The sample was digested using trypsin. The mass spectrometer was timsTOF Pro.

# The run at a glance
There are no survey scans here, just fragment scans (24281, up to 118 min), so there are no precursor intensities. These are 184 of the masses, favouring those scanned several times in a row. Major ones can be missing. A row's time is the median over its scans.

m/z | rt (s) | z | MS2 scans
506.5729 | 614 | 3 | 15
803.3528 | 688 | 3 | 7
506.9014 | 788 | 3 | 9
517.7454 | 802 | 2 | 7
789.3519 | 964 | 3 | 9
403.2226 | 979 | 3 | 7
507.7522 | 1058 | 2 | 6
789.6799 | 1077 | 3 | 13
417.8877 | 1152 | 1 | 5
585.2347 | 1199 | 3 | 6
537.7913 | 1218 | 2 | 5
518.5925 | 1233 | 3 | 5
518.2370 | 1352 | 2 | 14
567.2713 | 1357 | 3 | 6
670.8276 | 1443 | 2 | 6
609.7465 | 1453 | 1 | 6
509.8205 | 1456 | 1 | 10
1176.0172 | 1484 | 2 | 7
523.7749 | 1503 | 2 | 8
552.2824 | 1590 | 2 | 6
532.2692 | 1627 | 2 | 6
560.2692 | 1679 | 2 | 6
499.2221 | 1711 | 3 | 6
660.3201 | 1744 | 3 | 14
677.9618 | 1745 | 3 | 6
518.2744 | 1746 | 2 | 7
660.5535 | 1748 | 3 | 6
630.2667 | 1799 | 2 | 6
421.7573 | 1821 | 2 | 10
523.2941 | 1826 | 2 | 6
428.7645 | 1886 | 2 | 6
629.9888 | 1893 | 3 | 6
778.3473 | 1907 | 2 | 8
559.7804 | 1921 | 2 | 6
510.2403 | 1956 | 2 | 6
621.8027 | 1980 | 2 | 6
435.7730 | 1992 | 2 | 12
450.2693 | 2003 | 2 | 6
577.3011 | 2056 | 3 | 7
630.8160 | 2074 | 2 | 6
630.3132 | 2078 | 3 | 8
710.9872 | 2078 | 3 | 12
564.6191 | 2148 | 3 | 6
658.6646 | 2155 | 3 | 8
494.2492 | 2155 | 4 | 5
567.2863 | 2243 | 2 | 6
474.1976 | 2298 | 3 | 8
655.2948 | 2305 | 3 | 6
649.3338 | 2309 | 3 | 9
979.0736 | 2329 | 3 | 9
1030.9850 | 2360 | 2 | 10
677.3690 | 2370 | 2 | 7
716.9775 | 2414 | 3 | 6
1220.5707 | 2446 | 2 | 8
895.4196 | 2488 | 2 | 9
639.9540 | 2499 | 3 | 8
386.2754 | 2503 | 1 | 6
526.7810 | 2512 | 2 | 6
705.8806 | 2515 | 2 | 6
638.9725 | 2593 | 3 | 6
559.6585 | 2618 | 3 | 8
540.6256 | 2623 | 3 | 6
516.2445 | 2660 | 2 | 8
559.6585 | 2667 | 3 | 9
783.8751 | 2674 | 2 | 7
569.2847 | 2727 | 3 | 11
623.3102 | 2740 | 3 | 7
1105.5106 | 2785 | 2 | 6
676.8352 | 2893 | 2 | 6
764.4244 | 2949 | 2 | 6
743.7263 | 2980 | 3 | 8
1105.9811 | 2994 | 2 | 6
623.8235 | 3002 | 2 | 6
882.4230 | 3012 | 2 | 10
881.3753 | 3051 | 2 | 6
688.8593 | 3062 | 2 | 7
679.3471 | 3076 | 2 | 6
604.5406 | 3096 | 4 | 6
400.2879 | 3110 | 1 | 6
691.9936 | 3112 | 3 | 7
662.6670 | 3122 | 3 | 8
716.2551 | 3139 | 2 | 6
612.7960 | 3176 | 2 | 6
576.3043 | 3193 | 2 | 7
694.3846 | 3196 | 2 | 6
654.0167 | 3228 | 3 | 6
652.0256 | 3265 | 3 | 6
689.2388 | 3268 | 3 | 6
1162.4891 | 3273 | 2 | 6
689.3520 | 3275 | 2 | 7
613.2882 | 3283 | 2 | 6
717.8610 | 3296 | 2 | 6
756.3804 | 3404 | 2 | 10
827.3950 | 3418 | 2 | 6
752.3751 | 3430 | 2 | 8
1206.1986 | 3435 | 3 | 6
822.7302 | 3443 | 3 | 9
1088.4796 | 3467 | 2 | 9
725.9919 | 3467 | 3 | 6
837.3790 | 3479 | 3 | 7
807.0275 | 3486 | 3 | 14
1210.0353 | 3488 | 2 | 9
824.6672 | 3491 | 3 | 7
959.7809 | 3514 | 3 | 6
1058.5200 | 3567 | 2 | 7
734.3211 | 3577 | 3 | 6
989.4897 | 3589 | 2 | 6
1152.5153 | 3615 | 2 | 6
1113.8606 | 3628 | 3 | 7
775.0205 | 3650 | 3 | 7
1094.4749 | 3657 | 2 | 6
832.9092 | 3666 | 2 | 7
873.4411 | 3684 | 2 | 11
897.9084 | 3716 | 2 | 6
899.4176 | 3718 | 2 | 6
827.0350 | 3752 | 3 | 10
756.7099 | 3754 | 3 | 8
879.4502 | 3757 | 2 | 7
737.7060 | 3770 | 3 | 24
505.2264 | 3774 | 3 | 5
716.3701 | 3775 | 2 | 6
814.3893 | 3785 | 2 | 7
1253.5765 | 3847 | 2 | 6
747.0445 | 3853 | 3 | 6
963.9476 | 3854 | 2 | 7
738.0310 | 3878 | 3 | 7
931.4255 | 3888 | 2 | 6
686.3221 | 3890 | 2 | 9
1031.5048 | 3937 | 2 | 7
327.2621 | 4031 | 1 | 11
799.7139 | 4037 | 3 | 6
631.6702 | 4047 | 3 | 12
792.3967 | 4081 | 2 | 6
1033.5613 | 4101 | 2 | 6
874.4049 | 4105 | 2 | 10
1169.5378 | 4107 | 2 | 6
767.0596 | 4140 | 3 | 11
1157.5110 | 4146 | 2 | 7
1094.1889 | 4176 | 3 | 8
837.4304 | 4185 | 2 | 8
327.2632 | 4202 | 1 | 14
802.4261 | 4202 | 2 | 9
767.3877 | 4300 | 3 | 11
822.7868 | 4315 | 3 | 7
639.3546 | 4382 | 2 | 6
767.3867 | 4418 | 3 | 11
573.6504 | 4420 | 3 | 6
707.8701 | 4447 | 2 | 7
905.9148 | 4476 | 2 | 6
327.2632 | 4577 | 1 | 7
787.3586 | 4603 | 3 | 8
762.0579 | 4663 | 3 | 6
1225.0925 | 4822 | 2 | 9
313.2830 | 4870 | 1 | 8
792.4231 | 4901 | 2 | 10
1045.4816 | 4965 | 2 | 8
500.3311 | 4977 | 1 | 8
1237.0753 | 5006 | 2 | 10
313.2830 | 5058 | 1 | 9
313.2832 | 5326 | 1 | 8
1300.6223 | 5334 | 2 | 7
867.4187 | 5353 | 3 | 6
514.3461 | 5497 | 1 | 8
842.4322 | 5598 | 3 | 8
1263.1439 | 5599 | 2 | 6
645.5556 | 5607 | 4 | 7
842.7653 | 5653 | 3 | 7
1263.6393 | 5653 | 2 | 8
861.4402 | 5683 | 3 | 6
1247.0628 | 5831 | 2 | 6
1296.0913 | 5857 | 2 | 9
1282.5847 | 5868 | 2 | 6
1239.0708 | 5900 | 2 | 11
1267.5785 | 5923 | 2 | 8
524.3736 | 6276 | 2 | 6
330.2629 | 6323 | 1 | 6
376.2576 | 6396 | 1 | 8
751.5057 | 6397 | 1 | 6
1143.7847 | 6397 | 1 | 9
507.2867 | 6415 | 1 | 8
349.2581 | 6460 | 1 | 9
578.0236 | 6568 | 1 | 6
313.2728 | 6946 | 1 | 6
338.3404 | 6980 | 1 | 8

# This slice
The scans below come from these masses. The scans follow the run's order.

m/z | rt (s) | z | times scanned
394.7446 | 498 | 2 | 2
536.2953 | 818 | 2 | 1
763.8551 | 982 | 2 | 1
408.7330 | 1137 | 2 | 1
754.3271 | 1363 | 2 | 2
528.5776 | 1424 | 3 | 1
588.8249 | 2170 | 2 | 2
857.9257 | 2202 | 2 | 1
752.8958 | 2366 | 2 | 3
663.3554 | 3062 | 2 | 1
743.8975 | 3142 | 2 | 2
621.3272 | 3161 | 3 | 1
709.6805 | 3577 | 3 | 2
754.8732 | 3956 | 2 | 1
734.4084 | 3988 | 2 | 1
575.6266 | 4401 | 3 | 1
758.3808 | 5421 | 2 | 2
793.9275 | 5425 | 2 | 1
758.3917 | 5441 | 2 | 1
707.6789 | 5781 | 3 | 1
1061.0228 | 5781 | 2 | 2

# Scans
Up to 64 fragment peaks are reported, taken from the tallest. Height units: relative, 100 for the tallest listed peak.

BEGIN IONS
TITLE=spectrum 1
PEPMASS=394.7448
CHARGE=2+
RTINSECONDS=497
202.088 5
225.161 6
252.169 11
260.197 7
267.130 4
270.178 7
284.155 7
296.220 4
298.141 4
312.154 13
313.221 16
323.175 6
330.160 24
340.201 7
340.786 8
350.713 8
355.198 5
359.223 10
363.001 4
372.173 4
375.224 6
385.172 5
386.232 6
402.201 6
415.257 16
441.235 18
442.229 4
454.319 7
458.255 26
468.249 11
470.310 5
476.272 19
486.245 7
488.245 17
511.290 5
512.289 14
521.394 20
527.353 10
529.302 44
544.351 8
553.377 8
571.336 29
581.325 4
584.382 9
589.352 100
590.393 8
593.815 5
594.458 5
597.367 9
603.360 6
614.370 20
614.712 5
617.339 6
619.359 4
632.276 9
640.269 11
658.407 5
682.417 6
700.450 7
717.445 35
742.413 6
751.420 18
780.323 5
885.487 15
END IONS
Interpretation: AKLTDIK, probability 0.95
Peak identities: 260.197: y2 | 375.224: y3 | 476.272: y4 | 589.352: y5 | 717.445: y6 | 359.223: y6++ | 313.221: b3 | 529.302: b5 | 458.255: y4-H2O | 571.336: y5-H2O | 350.713: y6-NH3++ | 511.290: b5-H2O | 386.232: precursor-NH3++

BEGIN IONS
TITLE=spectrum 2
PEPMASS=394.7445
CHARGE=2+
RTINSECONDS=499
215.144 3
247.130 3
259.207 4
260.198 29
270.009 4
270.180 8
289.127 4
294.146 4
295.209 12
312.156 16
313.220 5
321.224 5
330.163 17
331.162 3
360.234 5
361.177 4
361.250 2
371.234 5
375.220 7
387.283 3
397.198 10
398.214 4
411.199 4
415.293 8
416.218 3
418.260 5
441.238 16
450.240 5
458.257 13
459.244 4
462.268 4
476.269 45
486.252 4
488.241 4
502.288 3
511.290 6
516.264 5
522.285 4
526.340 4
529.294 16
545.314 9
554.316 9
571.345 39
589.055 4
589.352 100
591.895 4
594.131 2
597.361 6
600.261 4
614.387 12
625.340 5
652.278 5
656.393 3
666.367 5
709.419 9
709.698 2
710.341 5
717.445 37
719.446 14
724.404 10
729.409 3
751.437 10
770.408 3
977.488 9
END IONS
The same precursor as scan 1 and at about the same time. Recurring here: that scan's b3, b5, y2, y3, y4, y5 and y6.
Interpretation: AKLTDIK, probability 0.98
Peak identities: 260.198: y2 | 375.220: y3 | 476.269: y4 | 589.352: y5 | 717.445: y6 | 313.220: b3 | 529.294: b5 | 458.257: y4-H2O | 459.244: y4-NH3 | 571.345: y5-H2O | 295.209: b3-H2O | 511.290: b5-H2O | 330.163: internal LTD

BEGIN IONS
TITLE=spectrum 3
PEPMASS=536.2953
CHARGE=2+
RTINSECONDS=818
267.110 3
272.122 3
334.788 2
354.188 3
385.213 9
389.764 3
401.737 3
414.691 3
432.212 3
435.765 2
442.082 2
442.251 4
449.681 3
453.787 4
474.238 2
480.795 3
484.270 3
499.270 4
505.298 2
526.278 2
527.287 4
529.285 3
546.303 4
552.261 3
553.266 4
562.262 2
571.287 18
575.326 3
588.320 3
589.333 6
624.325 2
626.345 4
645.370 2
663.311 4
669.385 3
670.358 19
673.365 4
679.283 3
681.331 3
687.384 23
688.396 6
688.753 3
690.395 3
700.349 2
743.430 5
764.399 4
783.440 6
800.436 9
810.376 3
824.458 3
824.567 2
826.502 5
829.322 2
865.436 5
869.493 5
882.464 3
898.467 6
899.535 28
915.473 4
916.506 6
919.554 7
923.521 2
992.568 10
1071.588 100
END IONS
Interpretation: GDVIVEAGRR, probability 0.90
Peak identities: 588.320: y5 | 687.384: y6 | 899.535: y8 | 272.122: b3 | 385.213: b4 | 484.270: b5 | 442.251: y4-NH3 | 571.287: y5-NH3 | 669.385: y6-H2O | 670.358: y6-NH3 | 783.440: y7-NH3 | 499.270: y9-NH3++ | 527.287: precursor-H2O++ | 1071.588: precursor

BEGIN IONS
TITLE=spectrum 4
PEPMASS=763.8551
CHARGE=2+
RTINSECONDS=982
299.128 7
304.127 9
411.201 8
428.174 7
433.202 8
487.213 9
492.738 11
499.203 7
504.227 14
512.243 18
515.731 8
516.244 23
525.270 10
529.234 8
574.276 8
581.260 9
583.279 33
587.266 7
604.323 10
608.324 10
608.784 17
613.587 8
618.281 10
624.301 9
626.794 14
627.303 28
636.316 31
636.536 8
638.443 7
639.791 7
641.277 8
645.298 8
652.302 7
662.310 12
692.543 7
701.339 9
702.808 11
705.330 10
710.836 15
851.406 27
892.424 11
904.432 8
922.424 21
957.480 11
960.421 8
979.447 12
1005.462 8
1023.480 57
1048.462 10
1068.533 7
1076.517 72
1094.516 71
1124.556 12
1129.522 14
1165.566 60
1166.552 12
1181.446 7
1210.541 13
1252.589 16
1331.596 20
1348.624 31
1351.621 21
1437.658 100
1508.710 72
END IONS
Interpretation: SRAYSASQATAASNAA, probability 0.99
Peak identities: 433.202: y5 | 636.316: b6 | 851.406: b8 | 922.424: b9 | 1023.480: b10 | 512.243: b10++ | 1094.516: b11 | 1165.566: b12 | 583.279: b12++ | 1252.589: b13 | 626.794: b13++ | 1437.658: b15 | 487.213: y6-NH3 | 587.266: y7-H2O | 705.330: b7-H2O | 904.432: b9-H2O | 1005.462: b10-H2O | 1076.517: b11-H2O | 574.276: b12-H2O++ | 618.281: b13-NH3++ | 1348.624: b14-H2O | 710.836: b15-NH3++

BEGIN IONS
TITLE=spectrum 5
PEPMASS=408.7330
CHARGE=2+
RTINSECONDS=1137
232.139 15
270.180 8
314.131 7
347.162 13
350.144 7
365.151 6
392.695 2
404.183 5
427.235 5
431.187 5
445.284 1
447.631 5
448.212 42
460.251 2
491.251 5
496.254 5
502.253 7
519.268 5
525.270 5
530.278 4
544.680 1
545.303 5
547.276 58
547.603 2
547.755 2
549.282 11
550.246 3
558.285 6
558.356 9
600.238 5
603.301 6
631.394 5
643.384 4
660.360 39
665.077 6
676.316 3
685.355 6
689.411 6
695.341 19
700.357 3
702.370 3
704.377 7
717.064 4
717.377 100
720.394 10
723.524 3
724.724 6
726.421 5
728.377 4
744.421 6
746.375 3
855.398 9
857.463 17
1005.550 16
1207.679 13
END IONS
Interpretation: VGLVTDGR, probability 0.99
Peak identities: 232.139: y2 | 347.162: y3 | 448.212: y4 | 547.276: y5 | 660.360: y6 | 717.377: y7 | 270.180: b3 | 431.187: y4-NH3 | 700.357: y7-NH3

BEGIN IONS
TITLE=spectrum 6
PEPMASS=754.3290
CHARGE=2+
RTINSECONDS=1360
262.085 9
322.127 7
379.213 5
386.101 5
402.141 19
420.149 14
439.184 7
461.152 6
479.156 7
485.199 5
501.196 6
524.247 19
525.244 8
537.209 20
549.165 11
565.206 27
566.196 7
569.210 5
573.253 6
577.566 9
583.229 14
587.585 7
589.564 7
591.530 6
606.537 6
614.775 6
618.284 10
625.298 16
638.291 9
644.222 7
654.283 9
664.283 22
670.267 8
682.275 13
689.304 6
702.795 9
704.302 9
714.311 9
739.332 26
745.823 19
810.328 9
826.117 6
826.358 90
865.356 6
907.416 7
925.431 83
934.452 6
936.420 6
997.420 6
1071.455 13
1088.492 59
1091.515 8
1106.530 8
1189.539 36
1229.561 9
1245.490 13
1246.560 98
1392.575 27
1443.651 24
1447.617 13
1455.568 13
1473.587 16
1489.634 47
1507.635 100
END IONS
Interpretation: NM[Oxidation]GTYVSNTYEGR, probability 0.99
Peak identities: 524.247: y4 | 625.298: y5 | 739.332: y6 | 826.358: y7 | 925.431: y8 | 1088.492: y9 | 1189.539: y10 | 1246.560: y11 | 262.085: b2 | 420.149: b4 | 583.229: b5 | 682.275: b6 | 907.416: y8-H2O | 1071.455: y9-NH3 | 1229.561: y11-NH3 | 614.775: y11-H2O++ | 402.141: b4-H2O | 565.206: b5-H2O | 566.196: b5-NH3 | 618.284: b6-CH4SO | 664.283: b6-H2O | 865.356: b8-H2O | 654.283: a6 | 745.823: precursor-NH3++ | 1507.635: precursor

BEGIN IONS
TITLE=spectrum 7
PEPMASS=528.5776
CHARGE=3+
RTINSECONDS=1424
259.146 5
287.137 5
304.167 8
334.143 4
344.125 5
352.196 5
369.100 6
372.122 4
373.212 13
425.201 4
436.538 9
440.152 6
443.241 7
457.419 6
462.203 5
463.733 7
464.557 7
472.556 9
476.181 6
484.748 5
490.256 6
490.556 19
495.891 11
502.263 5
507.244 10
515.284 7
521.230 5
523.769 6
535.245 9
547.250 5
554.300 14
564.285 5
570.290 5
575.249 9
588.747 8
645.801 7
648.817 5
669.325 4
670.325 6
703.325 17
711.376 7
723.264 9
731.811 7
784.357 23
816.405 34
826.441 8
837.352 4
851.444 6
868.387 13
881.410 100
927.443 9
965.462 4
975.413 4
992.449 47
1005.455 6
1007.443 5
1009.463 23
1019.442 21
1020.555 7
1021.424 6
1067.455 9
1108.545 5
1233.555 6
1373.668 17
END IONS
Interpretation: NVM[Oxidation]DVQPDDIHER, probability 0.99
Peak identities: 304.167: y2 | 554.300: y4 | 669.325: y5 | 784.357: y6 | 881.410: y7 | 1009.463: y8 | 1108.545: y9 | 476.181: b4 | 575.249: b5 | 287.137: y2-NH3 | 992.449: y8-NH3 | 344.125: b3-NH3 | 547.250: a5 | 507.244: precursor-CH4SO+++

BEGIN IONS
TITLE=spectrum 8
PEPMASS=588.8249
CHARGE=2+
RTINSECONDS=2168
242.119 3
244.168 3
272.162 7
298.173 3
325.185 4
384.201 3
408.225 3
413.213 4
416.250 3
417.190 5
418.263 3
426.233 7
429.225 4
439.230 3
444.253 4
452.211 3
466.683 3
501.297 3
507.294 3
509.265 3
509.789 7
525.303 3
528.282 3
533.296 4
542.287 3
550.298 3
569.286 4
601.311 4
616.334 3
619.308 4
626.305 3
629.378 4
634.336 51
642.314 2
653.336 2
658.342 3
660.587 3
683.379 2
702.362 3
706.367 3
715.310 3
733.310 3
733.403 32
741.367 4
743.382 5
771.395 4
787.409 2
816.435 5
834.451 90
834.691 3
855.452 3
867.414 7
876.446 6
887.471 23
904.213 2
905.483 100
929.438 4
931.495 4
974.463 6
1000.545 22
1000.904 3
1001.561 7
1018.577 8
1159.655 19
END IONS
Interpretation: SAIATVTDVTAK, probability 0.99
Peak identities: 418.263: y4 | 533.296: y5 | 634.336: y6 | 733.403: y7 | 834.451: y8 | 905.483: y9 | 1018.577: y10 | 509.789: y10++ | 272.162: b3 | 616.334: y6-H2O | 816.435: y8-H2O | 887.471: y9-H2O | 1000.545: y10-H2O | 1001.561: y10-NH3 | 325.185: b4-H2O | 426.233: b5-H2O | 525.303: b6-H2O | 741.367: b8-H2O | 244.168: a3

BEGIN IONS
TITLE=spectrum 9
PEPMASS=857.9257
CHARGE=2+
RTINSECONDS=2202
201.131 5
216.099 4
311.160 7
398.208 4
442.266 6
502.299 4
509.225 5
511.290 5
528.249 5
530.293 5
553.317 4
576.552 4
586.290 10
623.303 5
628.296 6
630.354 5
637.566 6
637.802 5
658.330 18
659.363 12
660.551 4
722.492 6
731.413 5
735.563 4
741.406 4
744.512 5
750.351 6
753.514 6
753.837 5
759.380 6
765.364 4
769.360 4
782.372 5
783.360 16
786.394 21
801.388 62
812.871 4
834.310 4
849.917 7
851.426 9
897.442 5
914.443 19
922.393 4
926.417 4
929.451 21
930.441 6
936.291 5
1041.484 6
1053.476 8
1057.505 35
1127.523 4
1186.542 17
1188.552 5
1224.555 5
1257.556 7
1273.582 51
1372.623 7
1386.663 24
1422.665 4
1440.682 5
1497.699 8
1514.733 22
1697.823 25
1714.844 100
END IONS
Interpretation: ISQLSEQQPDAEIEK, probability 0.99
Peak identities: 801.388: y7 | 929.451: y8 | 1057.505: y9 | 1186.542: y10 | 1273.582: y11 | 1386.663: y12 | 1514.733: y13 | 442.266: b4 | 658.330: b6 | 786.394: b7 | 914.443: b8 | 628.296: y11-H2O++ | 1497.699: y13-NH3 | 511.290: b5-H2O | 769.360: b7-NH3 | 897.442: b8-NH3 | 1422.665: b13-NH3 | 1714.844: precursor

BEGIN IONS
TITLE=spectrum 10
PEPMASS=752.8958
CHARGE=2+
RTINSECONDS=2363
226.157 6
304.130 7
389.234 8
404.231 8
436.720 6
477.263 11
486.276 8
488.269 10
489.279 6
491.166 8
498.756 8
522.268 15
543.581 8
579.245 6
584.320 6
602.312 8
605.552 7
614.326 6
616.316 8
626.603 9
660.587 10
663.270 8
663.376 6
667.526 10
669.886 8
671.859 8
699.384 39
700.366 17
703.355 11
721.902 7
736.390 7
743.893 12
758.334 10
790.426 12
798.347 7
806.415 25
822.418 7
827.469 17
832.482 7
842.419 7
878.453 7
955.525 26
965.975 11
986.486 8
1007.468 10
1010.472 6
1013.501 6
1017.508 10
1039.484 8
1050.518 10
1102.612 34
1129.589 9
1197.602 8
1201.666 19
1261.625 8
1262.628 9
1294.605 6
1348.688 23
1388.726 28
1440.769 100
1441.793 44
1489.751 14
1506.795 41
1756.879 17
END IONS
Interpretation: VGM[Oxidation]VFQKPNPFPK, probability 0.99
Peak identities: 699.384: y6 | 827.469: y7 | 955.525: y8 | 1201.666: y10 | 1348.688: y11 | 703.355: y12++ | 304.130: b3 | 806.415: b7 | 1017.508: b9 | 1261.625: b11 | 614.326: b6-CH4SO | 743.893: precursor-H2O++ | 1262.628: b11 isotope

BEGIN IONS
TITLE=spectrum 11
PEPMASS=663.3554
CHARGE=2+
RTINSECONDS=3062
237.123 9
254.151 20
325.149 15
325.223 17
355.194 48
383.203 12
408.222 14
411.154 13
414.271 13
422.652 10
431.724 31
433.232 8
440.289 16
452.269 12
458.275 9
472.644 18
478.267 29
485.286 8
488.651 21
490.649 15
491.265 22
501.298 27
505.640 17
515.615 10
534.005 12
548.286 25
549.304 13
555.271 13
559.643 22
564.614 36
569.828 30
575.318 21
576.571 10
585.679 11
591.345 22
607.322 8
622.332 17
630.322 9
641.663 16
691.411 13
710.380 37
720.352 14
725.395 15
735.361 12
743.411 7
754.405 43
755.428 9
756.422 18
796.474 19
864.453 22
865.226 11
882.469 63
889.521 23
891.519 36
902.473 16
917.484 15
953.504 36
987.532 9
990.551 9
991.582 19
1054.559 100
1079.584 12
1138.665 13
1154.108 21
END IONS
Interpretation: ASLTAQYIALM[Oxidation]K, probability 0.99
Peak identities: 478.267: y4 | 591.345: y5 | 754.405: y6 | 882.469: y7 | 953.504: y8 | 1054.559: y9 | 735.361: b7 | 414.271: y4-CH4SO | 433.232: y7-NH3++ | 990.551: y9-CH4SO | 575.318: y10-H2O++ | 254.151: b3-H2O | 355.194: b4-H2O | 555.271: b6-NH3 | 902.473: b9-NH3

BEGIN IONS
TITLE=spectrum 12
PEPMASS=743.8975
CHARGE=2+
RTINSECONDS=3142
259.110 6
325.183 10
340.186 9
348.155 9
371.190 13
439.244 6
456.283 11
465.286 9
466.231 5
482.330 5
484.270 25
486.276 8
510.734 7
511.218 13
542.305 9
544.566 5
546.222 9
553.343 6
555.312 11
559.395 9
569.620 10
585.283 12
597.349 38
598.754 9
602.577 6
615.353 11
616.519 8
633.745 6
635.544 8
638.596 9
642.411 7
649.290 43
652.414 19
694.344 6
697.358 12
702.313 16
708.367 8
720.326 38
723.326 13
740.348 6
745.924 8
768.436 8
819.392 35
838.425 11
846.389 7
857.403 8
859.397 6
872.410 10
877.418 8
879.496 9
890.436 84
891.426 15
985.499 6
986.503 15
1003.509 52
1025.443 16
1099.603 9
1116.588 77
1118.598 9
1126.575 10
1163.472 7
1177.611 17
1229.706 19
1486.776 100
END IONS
Interpretation: ADAIILAVAHSDYK, probability 0.99
Peak identities: 649.290: y5 | 720.326: y6 | 819.392: y7 | 890.436: y8 | 1003.509: y9 | 1116.588: y10 | 1229.706: y11 | 615.353: y11++ | 708.367: y13++ | 371.190: b4 | 484.270: b5 | 597.349: b6 | 1177.611: b12 | 702.313: y6-H2O | 872.410: y8-H2O | 985.499: y9-H2O | 986.503: y9-NH3 | 1486.776: precursor

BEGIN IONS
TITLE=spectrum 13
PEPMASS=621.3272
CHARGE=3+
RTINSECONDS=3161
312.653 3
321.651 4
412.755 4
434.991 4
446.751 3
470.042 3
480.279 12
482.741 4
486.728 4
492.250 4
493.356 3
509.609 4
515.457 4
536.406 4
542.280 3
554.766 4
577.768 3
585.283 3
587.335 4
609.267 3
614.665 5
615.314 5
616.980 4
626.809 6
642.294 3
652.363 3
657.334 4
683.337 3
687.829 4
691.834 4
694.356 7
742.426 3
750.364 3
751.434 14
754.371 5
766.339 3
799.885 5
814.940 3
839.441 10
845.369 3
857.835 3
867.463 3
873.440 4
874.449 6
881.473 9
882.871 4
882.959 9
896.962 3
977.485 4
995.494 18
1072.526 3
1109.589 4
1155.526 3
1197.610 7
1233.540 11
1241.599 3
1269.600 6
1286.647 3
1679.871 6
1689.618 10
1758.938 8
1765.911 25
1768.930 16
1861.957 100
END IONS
Interpretation: PSANRDLLDEGTLYVAK, probability 0.90
Peak identities: 480.279: y4 | 751.434: y7 | 995.494: y9 | 839.441: y15++ | 882.959: y16++ | 754.371: b7 | 867.463: b8 | 1269.600: b12 | 691.834: b13++ | 977.485: y9-H2O | 874.449: y16-NH3++ | 482.741: b9-H2O++ | 683.337: b13-NH3++ | 1241.599: a12 | 615.314: precursor-H2O+++ | 1861.957: precursor

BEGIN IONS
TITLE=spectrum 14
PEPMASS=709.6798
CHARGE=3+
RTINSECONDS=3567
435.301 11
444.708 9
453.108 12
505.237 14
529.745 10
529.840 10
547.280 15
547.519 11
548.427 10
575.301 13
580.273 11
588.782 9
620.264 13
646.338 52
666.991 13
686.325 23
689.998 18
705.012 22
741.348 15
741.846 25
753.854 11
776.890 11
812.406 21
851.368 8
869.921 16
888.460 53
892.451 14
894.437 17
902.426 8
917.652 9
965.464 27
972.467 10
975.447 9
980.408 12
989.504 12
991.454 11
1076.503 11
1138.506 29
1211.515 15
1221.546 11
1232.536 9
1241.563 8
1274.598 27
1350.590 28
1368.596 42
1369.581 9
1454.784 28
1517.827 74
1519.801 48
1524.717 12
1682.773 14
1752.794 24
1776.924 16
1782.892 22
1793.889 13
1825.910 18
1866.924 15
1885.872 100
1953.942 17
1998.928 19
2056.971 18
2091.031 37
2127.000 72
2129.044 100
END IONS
Interpretation: AGLM[Oxidation]DVKYDETELAIEADK, probability 0.99
Peak identities: 575.301: y5 | 646.338: y6 | 888.460: y8 | 989.504: y9 | 812.406: y14++ | 869.921: y15++ | 1885.872: y16 | 666.991: y17+++ | 894.437: b8 | 505.237: b9++ | 1138.506: b10 | 1368.596: b12 | 741.348: b13++ | 991.454: b9-H2O | 1221.546: b11-H2O | 1350.590: b12-H2O | 2127.000: precursor | 741.846: b13++ isotope

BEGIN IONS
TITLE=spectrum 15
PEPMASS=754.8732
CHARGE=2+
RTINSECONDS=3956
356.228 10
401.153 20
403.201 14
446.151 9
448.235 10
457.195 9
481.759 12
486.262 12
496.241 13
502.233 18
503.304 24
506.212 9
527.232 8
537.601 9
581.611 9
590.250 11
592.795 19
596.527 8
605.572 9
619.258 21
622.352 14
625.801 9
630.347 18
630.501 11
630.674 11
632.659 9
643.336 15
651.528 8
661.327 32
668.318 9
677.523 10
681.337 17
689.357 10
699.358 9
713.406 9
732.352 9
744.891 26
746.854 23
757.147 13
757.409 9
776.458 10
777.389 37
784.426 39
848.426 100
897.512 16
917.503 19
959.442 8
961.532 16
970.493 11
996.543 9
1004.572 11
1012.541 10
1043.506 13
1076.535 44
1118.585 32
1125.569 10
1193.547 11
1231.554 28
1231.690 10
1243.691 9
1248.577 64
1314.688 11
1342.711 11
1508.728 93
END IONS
Interpretation: FLGDDIAM[Oxidation]QVVER, probability 0.99
Peak identities: 777.389: y6 | 848.426: y7 | 1076.535: y9 | 1248.577: y11 | 681.337: y12++ | 732.352: b7 | 784.426: y7-CH4SO | 897.512: y8-CH4SO | 1012.541: y9-CH4SO | 1231.554: y11-NH3 | 1508.728: precursor

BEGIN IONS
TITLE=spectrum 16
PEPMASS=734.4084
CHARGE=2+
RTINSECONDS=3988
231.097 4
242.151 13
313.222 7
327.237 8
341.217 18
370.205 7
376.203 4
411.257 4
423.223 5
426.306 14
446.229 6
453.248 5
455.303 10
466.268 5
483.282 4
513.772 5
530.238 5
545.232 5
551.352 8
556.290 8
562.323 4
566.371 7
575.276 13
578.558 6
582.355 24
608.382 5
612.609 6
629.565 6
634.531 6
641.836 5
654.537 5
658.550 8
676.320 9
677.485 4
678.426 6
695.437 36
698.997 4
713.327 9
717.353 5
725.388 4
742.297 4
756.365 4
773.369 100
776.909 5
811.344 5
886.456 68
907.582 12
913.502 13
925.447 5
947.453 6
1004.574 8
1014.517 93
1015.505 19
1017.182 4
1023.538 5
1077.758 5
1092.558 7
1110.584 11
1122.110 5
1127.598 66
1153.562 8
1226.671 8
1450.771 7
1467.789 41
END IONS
Interpretation: AGLVLQLPTEAEAR, probability 0.99
Peak identities: 446.229: y4 | 575.276: y5 | 676.320: y6 | 773.369: y7 | 886.456: y8 | 1014.517: y9 | 1127.598: y10 | 1226.671: y11 | 242.151: b3 | 341.217: b4 | 582.355: b6 | 695.437: b7 | 1110.584: y10-NH3 | 678.426: b7-NH3 | 1004.574: b10-H2O | 313.222: a4 | 725.388: precursor-H2O++ | 231.097: internal TE

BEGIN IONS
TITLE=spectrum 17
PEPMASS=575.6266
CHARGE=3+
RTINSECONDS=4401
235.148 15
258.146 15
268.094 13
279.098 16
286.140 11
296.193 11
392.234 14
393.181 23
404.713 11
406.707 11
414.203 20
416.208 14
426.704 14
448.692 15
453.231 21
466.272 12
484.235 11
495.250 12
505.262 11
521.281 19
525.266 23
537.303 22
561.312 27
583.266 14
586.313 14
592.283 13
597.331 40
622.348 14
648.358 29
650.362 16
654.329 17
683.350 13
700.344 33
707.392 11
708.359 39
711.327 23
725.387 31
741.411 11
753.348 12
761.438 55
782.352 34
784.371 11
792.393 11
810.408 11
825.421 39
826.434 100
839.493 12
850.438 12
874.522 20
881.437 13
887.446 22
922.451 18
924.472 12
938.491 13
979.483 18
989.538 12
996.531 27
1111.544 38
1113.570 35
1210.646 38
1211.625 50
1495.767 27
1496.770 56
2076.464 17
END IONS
Interpretation: AGTDGIVDAVTQALHEK, probability 0.90
Peak identities: 597.331: y5 | 725.387: y6 | 826.434: y7 | 996.531: y9 | 1210.646: y11 | 1495.767: y14 | 258.146: y2-H2O | 708.359: y6-NH3 | 404.713: y7-H2O++ | 711.327: b8-H2O | 782.352: b9-H2O | 881.437: b10-H2O | 286.140: internal DGI

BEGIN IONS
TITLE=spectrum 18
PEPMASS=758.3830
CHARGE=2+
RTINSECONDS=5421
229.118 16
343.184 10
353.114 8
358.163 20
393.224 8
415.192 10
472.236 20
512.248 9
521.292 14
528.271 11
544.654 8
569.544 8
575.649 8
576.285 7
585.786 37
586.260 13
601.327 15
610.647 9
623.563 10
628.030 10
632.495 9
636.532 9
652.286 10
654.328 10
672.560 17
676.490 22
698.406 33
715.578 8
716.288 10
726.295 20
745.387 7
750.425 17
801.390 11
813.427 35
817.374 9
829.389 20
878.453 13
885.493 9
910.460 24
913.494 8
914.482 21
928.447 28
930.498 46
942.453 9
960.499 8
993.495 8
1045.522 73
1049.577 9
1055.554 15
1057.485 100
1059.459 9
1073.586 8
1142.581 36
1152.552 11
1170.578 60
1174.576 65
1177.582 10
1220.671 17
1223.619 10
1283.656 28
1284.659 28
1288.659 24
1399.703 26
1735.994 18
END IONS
Interpretation: DLLEDPARM[Oxidation]LLDV, probability 0.99
Peak identities: 930.498: y8 | 1045.522: y9 | 1174.576: y10 | 229.118: b2 | 586.260: b5 | 910.460: b8 | 1057.485: b9 | 1170.578: b10 | 585.786: b10++ | 1283.656: b11 | 745.387: y6-NH3 | 913.494: y8-NH3 | 993.495: b9-CH4SO | 1152.552: b10-H2O | 1142.581: a10 | 1284.659: b11 isotope

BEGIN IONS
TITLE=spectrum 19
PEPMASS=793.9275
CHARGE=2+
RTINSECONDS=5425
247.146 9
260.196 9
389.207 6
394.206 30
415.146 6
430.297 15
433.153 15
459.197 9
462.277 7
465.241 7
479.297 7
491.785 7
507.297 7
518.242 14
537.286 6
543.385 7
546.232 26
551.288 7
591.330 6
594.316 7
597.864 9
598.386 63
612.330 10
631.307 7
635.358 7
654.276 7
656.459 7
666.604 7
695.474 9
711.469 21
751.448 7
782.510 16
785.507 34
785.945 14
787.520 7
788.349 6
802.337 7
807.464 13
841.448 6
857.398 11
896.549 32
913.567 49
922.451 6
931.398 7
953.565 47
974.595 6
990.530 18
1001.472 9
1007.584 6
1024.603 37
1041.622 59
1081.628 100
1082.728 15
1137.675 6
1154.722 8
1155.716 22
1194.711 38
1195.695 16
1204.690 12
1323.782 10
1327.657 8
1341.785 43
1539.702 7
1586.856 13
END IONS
Interpretation: SSEELQQELLGLLK, probability 0.99
Peak identities: 260.196: y2 | 430.297: y4 | 543.385: y5 | 656.459: y6 | 785.507: y7 | 913.567: y8 | 1041.622: y9 | 1154.722: y10 | 433.153: b4 | 546.232: b5 | 802.337: b7 | 931.398: b8 | 1327.657: b12 | 896.549: y8-NH3 | 1024.603: y9-NH3 | 1137.675: y10-NH3 | 415.146: b4-H2O | 518.242: a5 | 1586.856: precursor

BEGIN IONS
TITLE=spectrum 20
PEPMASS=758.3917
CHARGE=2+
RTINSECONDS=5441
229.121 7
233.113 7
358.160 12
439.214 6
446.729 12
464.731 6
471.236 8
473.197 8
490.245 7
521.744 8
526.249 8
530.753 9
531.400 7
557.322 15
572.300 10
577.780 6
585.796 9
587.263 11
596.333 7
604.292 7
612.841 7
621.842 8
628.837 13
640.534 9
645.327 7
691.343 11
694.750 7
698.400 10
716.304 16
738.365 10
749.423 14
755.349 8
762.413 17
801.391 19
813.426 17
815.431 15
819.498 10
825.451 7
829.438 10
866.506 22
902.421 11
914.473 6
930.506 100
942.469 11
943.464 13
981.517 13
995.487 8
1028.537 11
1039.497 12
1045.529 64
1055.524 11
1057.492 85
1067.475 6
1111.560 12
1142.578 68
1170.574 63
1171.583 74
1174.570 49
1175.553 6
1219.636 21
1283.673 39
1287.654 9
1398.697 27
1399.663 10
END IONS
The same precursor as scan 18 and at about the same time. Recurring here: scan 18's b2, b9, b10, b10++, b11, y8, y9 and y10.
Interpretation: DLLEDPARM[Oxidation]LLDV, probability 0.99
Peak identities: 233.113: y2 | 762.413: y6 | 930.506: y8 | 1045.529: y9 | 1174.570: y10 | 1287.654: y11 | 229.121: b2 | 471.236: b4 | 1057.492: b9 | 1170.574: b10 | 585.796: b10++ | 1283.673: b11 | 1398.697: b12 | 815.431: y7-H2O | 866.506: y8-CH4SO | 446.729: b8-H2O++ | 1039.497: b9-H2O | 691.343: b12-NH3++ | 1142.578: a10 | 358.160: internal LED | 698.400: internal PARM[Oxidation]LL | 1171.583: b10 isotope

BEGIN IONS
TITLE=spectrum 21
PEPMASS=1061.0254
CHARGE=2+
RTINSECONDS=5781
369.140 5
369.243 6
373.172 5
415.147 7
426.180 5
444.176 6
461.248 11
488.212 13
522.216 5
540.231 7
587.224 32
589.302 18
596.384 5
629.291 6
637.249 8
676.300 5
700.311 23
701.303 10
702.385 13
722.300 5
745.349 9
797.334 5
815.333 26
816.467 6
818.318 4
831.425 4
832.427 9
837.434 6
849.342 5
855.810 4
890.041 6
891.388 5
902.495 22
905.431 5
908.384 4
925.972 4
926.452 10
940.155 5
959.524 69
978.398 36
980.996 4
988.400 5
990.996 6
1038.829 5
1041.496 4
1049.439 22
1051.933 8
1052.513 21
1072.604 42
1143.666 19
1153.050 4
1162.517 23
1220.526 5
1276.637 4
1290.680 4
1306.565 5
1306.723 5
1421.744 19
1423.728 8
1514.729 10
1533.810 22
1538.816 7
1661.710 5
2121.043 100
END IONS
Interpretation: AAEEGELDYALGSLIQWGAK, probability 0.99
Peak identities: 461.248: y4 | 589.302: y5 | 702.385: y6 | 902.495: y8 | 959.524: y9 | 1072.604: y10 | 1143.666: y11 | 1306.723: y12 | 1421.744: y13 | 832.427: y15++ | 587.224: b6 | 700.311: b7 | 815.333: b8 | 978.398: b9 | 1049.439: b10 | 1162.517: b11 | 1306.565: b13 | 980.996: y18-H2O++ | 797.334: b8-H2O | 1514.729: b15-H2O | 1052.513: precursor-NH3++ | 2121.043: precursor

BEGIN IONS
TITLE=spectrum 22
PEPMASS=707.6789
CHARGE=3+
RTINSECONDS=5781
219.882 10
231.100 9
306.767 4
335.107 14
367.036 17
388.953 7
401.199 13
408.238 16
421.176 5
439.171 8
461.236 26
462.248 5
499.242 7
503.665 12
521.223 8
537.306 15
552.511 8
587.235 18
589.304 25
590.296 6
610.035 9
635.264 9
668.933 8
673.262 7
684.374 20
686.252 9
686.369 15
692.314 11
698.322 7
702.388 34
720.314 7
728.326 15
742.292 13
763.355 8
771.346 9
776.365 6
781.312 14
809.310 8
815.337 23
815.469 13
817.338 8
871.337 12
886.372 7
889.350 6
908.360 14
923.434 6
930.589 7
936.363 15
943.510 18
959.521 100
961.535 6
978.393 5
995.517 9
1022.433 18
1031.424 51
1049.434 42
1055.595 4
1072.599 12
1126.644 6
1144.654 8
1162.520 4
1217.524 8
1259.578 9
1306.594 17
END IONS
Same neutral mass as scan 21, in a different charge state and at about the same time. Shared peaks include scan 21's b8, b9, b10, b11, y5, y6, y9 and y10.
Interpretation: AAEEGELDYALGSLIQWGAK, probability 0.90
Peak identities: 589.304: y5 | 702.388: y6 | 815.469: y7 | 408.238: y7++ | 959.521: y9 | 1072.599: y10 | 587.235: b6 | 815.337: b8 | 978.393: b9 | 1049.434: b10 | 1162.520: b11 | 1055.595: y10-NH3 | 1031.424: b10-H2O | 521.223: internal ELDY

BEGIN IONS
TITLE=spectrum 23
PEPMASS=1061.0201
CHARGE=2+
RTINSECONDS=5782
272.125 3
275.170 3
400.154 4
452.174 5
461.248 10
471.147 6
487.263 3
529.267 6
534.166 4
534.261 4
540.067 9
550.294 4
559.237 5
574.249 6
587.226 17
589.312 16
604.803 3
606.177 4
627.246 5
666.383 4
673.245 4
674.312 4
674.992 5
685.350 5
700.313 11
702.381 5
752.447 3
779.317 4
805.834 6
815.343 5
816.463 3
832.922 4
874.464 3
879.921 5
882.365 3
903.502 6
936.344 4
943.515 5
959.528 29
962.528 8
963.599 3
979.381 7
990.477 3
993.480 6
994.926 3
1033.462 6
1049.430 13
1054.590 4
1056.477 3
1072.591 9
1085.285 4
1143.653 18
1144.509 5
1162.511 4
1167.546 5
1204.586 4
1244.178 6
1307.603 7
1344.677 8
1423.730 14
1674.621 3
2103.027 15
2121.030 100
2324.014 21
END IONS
Same precursor as scan 21 and at about the same time. Shared peaks include that scan's b8, b10, b11, y4, y5, y6, y9 and y11.
Interpretation: AAEEGELDYALGSLIQWGAK, probability 0.99
Peak identities: 275.170: y3 | 461.248: y4 | 589.312: y5 | 702.381: y6 | 959.528: y9 | 1143.653: y11 | 272.125: b3 | 587.226: b6 | 700.313: b7 | 815.343: b8 | 1049.430: b10 | 1162.511: b11 | 1054.590: y10-H2O | 1144.509: b11-H2O | 559.237: a6 | 2121.030: precursor

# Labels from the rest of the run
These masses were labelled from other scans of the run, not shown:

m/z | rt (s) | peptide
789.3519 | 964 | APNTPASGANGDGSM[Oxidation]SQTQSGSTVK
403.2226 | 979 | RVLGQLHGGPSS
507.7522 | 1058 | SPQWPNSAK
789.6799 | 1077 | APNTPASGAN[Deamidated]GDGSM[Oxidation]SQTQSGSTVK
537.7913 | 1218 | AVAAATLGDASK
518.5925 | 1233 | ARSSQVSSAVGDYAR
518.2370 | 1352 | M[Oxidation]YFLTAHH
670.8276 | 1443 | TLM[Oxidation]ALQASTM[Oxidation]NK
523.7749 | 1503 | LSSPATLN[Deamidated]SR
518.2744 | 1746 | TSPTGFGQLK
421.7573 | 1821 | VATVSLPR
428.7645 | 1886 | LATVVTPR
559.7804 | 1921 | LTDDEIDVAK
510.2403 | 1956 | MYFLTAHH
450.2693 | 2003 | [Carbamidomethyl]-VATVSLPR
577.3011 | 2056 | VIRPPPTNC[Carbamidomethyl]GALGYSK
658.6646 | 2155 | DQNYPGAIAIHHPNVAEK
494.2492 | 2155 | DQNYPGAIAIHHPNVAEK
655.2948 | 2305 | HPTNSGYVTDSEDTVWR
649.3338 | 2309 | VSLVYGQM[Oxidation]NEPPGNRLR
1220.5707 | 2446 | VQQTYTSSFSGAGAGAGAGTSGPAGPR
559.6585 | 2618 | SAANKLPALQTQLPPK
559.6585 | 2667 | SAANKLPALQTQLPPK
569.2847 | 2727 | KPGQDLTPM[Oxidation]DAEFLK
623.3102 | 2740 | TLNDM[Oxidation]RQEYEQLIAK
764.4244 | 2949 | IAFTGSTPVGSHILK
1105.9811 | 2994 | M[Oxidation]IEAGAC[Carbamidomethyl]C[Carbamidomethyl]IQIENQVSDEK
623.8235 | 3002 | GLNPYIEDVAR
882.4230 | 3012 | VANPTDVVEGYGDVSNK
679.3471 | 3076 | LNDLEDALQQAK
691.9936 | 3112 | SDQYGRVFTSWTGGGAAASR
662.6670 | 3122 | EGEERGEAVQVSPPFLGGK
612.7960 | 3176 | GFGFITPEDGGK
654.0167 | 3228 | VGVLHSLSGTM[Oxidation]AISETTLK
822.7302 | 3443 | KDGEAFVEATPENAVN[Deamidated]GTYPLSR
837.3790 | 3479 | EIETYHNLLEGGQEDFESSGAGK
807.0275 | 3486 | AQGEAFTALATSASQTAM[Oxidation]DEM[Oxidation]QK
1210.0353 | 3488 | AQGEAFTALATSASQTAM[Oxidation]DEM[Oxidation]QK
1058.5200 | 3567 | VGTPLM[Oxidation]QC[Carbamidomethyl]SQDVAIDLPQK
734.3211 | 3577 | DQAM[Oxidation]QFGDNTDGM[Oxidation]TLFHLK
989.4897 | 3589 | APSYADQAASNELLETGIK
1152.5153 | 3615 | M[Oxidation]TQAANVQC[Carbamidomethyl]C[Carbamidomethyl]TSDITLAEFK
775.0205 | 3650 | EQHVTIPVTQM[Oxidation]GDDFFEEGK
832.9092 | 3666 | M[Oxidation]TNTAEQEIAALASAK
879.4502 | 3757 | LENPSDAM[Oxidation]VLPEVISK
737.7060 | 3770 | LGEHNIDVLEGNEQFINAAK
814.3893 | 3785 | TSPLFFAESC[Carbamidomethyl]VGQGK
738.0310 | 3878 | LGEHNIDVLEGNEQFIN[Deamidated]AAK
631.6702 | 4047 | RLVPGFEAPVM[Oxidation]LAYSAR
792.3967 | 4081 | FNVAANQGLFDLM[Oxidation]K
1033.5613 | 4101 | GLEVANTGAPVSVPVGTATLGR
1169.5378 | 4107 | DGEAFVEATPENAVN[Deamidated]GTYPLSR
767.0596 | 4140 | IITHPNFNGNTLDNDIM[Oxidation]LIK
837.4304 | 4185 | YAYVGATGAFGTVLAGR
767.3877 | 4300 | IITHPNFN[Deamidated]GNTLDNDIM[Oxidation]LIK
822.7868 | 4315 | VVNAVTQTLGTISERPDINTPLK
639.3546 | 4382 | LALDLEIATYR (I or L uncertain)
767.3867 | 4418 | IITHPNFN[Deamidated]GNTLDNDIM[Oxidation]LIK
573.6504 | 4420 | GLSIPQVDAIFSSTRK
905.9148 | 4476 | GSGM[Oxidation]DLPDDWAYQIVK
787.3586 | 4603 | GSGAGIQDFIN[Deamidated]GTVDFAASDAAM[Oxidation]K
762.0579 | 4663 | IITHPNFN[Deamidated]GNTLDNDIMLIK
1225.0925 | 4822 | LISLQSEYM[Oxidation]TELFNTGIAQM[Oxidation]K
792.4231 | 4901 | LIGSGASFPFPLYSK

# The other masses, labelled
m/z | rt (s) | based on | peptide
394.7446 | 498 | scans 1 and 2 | AKLTDIK
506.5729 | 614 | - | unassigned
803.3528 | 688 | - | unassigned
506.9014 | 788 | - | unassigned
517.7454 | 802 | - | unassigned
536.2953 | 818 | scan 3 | GDVIVEAGRR
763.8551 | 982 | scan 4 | SRAYSASQATAASNAA
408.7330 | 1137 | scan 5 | VGLVTDGR
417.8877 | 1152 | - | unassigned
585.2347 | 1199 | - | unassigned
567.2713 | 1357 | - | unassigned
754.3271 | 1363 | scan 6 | NM[Oxidation]GTYVSNTYEGR
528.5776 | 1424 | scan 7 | NVM[Oxidation]DVQPDDIHER
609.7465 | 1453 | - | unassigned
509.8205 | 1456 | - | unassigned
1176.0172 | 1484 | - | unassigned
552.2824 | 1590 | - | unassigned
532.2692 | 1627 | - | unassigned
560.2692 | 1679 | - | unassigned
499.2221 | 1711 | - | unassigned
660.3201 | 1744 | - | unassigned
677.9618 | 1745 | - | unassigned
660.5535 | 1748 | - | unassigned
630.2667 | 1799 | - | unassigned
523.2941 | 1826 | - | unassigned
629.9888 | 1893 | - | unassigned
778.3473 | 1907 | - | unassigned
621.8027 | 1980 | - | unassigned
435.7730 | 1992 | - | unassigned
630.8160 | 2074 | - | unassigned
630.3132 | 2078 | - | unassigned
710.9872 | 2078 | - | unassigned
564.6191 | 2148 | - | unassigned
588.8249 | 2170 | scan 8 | SAIATVTDVTAK
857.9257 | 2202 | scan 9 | ISQLSEQQPDAEIEK
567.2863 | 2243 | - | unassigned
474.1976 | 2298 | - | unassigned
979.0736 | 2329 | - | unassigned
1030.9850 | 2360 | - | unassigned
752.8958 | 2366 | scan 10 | VGM[Oxidation]VFQKPNPFPK
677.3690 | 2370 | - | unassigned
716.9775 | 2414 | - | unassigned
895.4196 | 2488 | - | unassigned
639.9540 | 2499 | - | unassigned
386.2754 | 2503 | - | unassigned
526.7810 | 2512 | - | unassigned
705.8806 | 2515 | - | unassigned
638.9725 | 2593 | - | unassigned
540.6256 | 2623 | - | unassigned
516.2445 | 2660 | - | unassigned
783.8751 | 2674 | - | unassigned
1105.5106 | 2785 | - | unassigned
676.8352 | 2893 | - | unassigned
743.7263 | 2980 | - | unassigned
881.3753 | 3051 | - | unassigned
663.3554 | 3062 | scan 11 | ASLTAQYIALM[Oxidation]K
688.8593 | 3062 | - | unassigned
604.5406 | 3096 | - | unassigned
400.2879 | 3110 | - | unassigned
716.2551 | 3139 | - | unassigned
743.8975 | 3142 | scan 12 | ADAIILAVAHSDYK
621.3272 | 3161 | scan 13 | PSANRDLLDEGTLYVAK
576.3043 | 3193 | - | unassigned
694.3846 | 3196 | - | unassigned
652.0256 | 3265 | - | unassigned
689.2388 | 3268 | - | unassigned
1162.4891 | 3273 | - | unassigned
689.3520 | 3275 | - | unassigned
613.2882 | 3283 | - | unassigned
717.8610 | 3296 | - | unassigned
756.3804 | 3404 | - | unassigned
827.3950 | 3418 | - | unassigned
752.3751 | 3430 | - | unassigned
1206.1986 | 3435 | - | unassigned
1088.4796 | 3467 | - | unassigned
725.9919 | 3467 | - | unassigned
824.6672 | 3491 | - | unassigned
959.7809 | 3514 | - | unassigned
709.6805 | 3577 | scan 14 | AGLM[Oxidation]DVKYDETELAIEADK
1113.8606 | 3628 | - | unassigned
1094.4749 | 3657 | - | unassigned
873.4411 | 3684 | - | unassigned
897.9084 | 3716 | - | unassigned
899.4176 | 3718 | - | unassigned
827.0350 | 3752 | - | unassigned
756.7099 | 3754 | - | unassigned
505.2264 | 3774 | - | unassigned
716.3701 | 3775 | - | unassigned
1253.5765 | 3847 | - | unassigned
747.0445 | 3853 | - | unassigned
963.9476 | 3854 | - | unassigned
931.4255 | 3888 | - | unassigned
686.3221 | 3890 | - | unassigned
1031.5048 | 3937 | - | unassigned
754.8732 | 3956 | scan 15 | FLGDDIAM[Oxidation]QVVER
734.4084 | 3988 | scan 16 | AGLVLQLPTEAEAR
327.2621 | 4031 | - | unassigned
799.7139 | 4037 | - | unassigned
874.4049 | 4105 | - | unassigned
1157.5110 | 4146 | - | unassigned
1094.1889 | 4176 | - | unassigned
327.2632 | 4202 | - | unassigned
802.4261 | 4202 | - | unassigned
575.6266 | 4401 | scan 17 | AGTDGIVDAVTQALHEK
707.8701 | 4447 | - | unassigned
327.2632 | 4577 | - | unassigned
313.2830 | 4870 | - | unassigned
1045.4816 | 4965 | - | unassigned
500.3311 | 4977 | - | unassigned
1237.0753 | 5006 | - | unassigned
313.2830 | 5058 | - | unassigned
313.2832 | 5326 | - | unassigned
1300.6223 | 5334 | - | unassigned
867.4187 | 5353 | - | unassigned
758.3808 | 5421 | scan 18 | DLLEDPARM[Oxidation]LLDV
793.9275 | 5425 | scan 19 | SSEELQQELLGLLK
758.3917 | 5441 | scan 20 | DLLEDPARM[Oxidation]LLDV
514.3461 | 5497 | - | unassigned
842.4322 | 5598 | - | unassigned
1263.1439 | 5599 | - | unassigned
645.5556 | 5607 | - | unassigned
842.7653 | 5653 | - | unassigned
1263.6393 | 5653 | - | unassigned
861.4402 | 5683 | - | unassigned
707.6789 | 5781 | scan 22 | AAEEGELDYALGSLIQWGAK
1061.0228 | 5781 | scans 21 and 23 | AAEEGELDYALGSLIQWGAK
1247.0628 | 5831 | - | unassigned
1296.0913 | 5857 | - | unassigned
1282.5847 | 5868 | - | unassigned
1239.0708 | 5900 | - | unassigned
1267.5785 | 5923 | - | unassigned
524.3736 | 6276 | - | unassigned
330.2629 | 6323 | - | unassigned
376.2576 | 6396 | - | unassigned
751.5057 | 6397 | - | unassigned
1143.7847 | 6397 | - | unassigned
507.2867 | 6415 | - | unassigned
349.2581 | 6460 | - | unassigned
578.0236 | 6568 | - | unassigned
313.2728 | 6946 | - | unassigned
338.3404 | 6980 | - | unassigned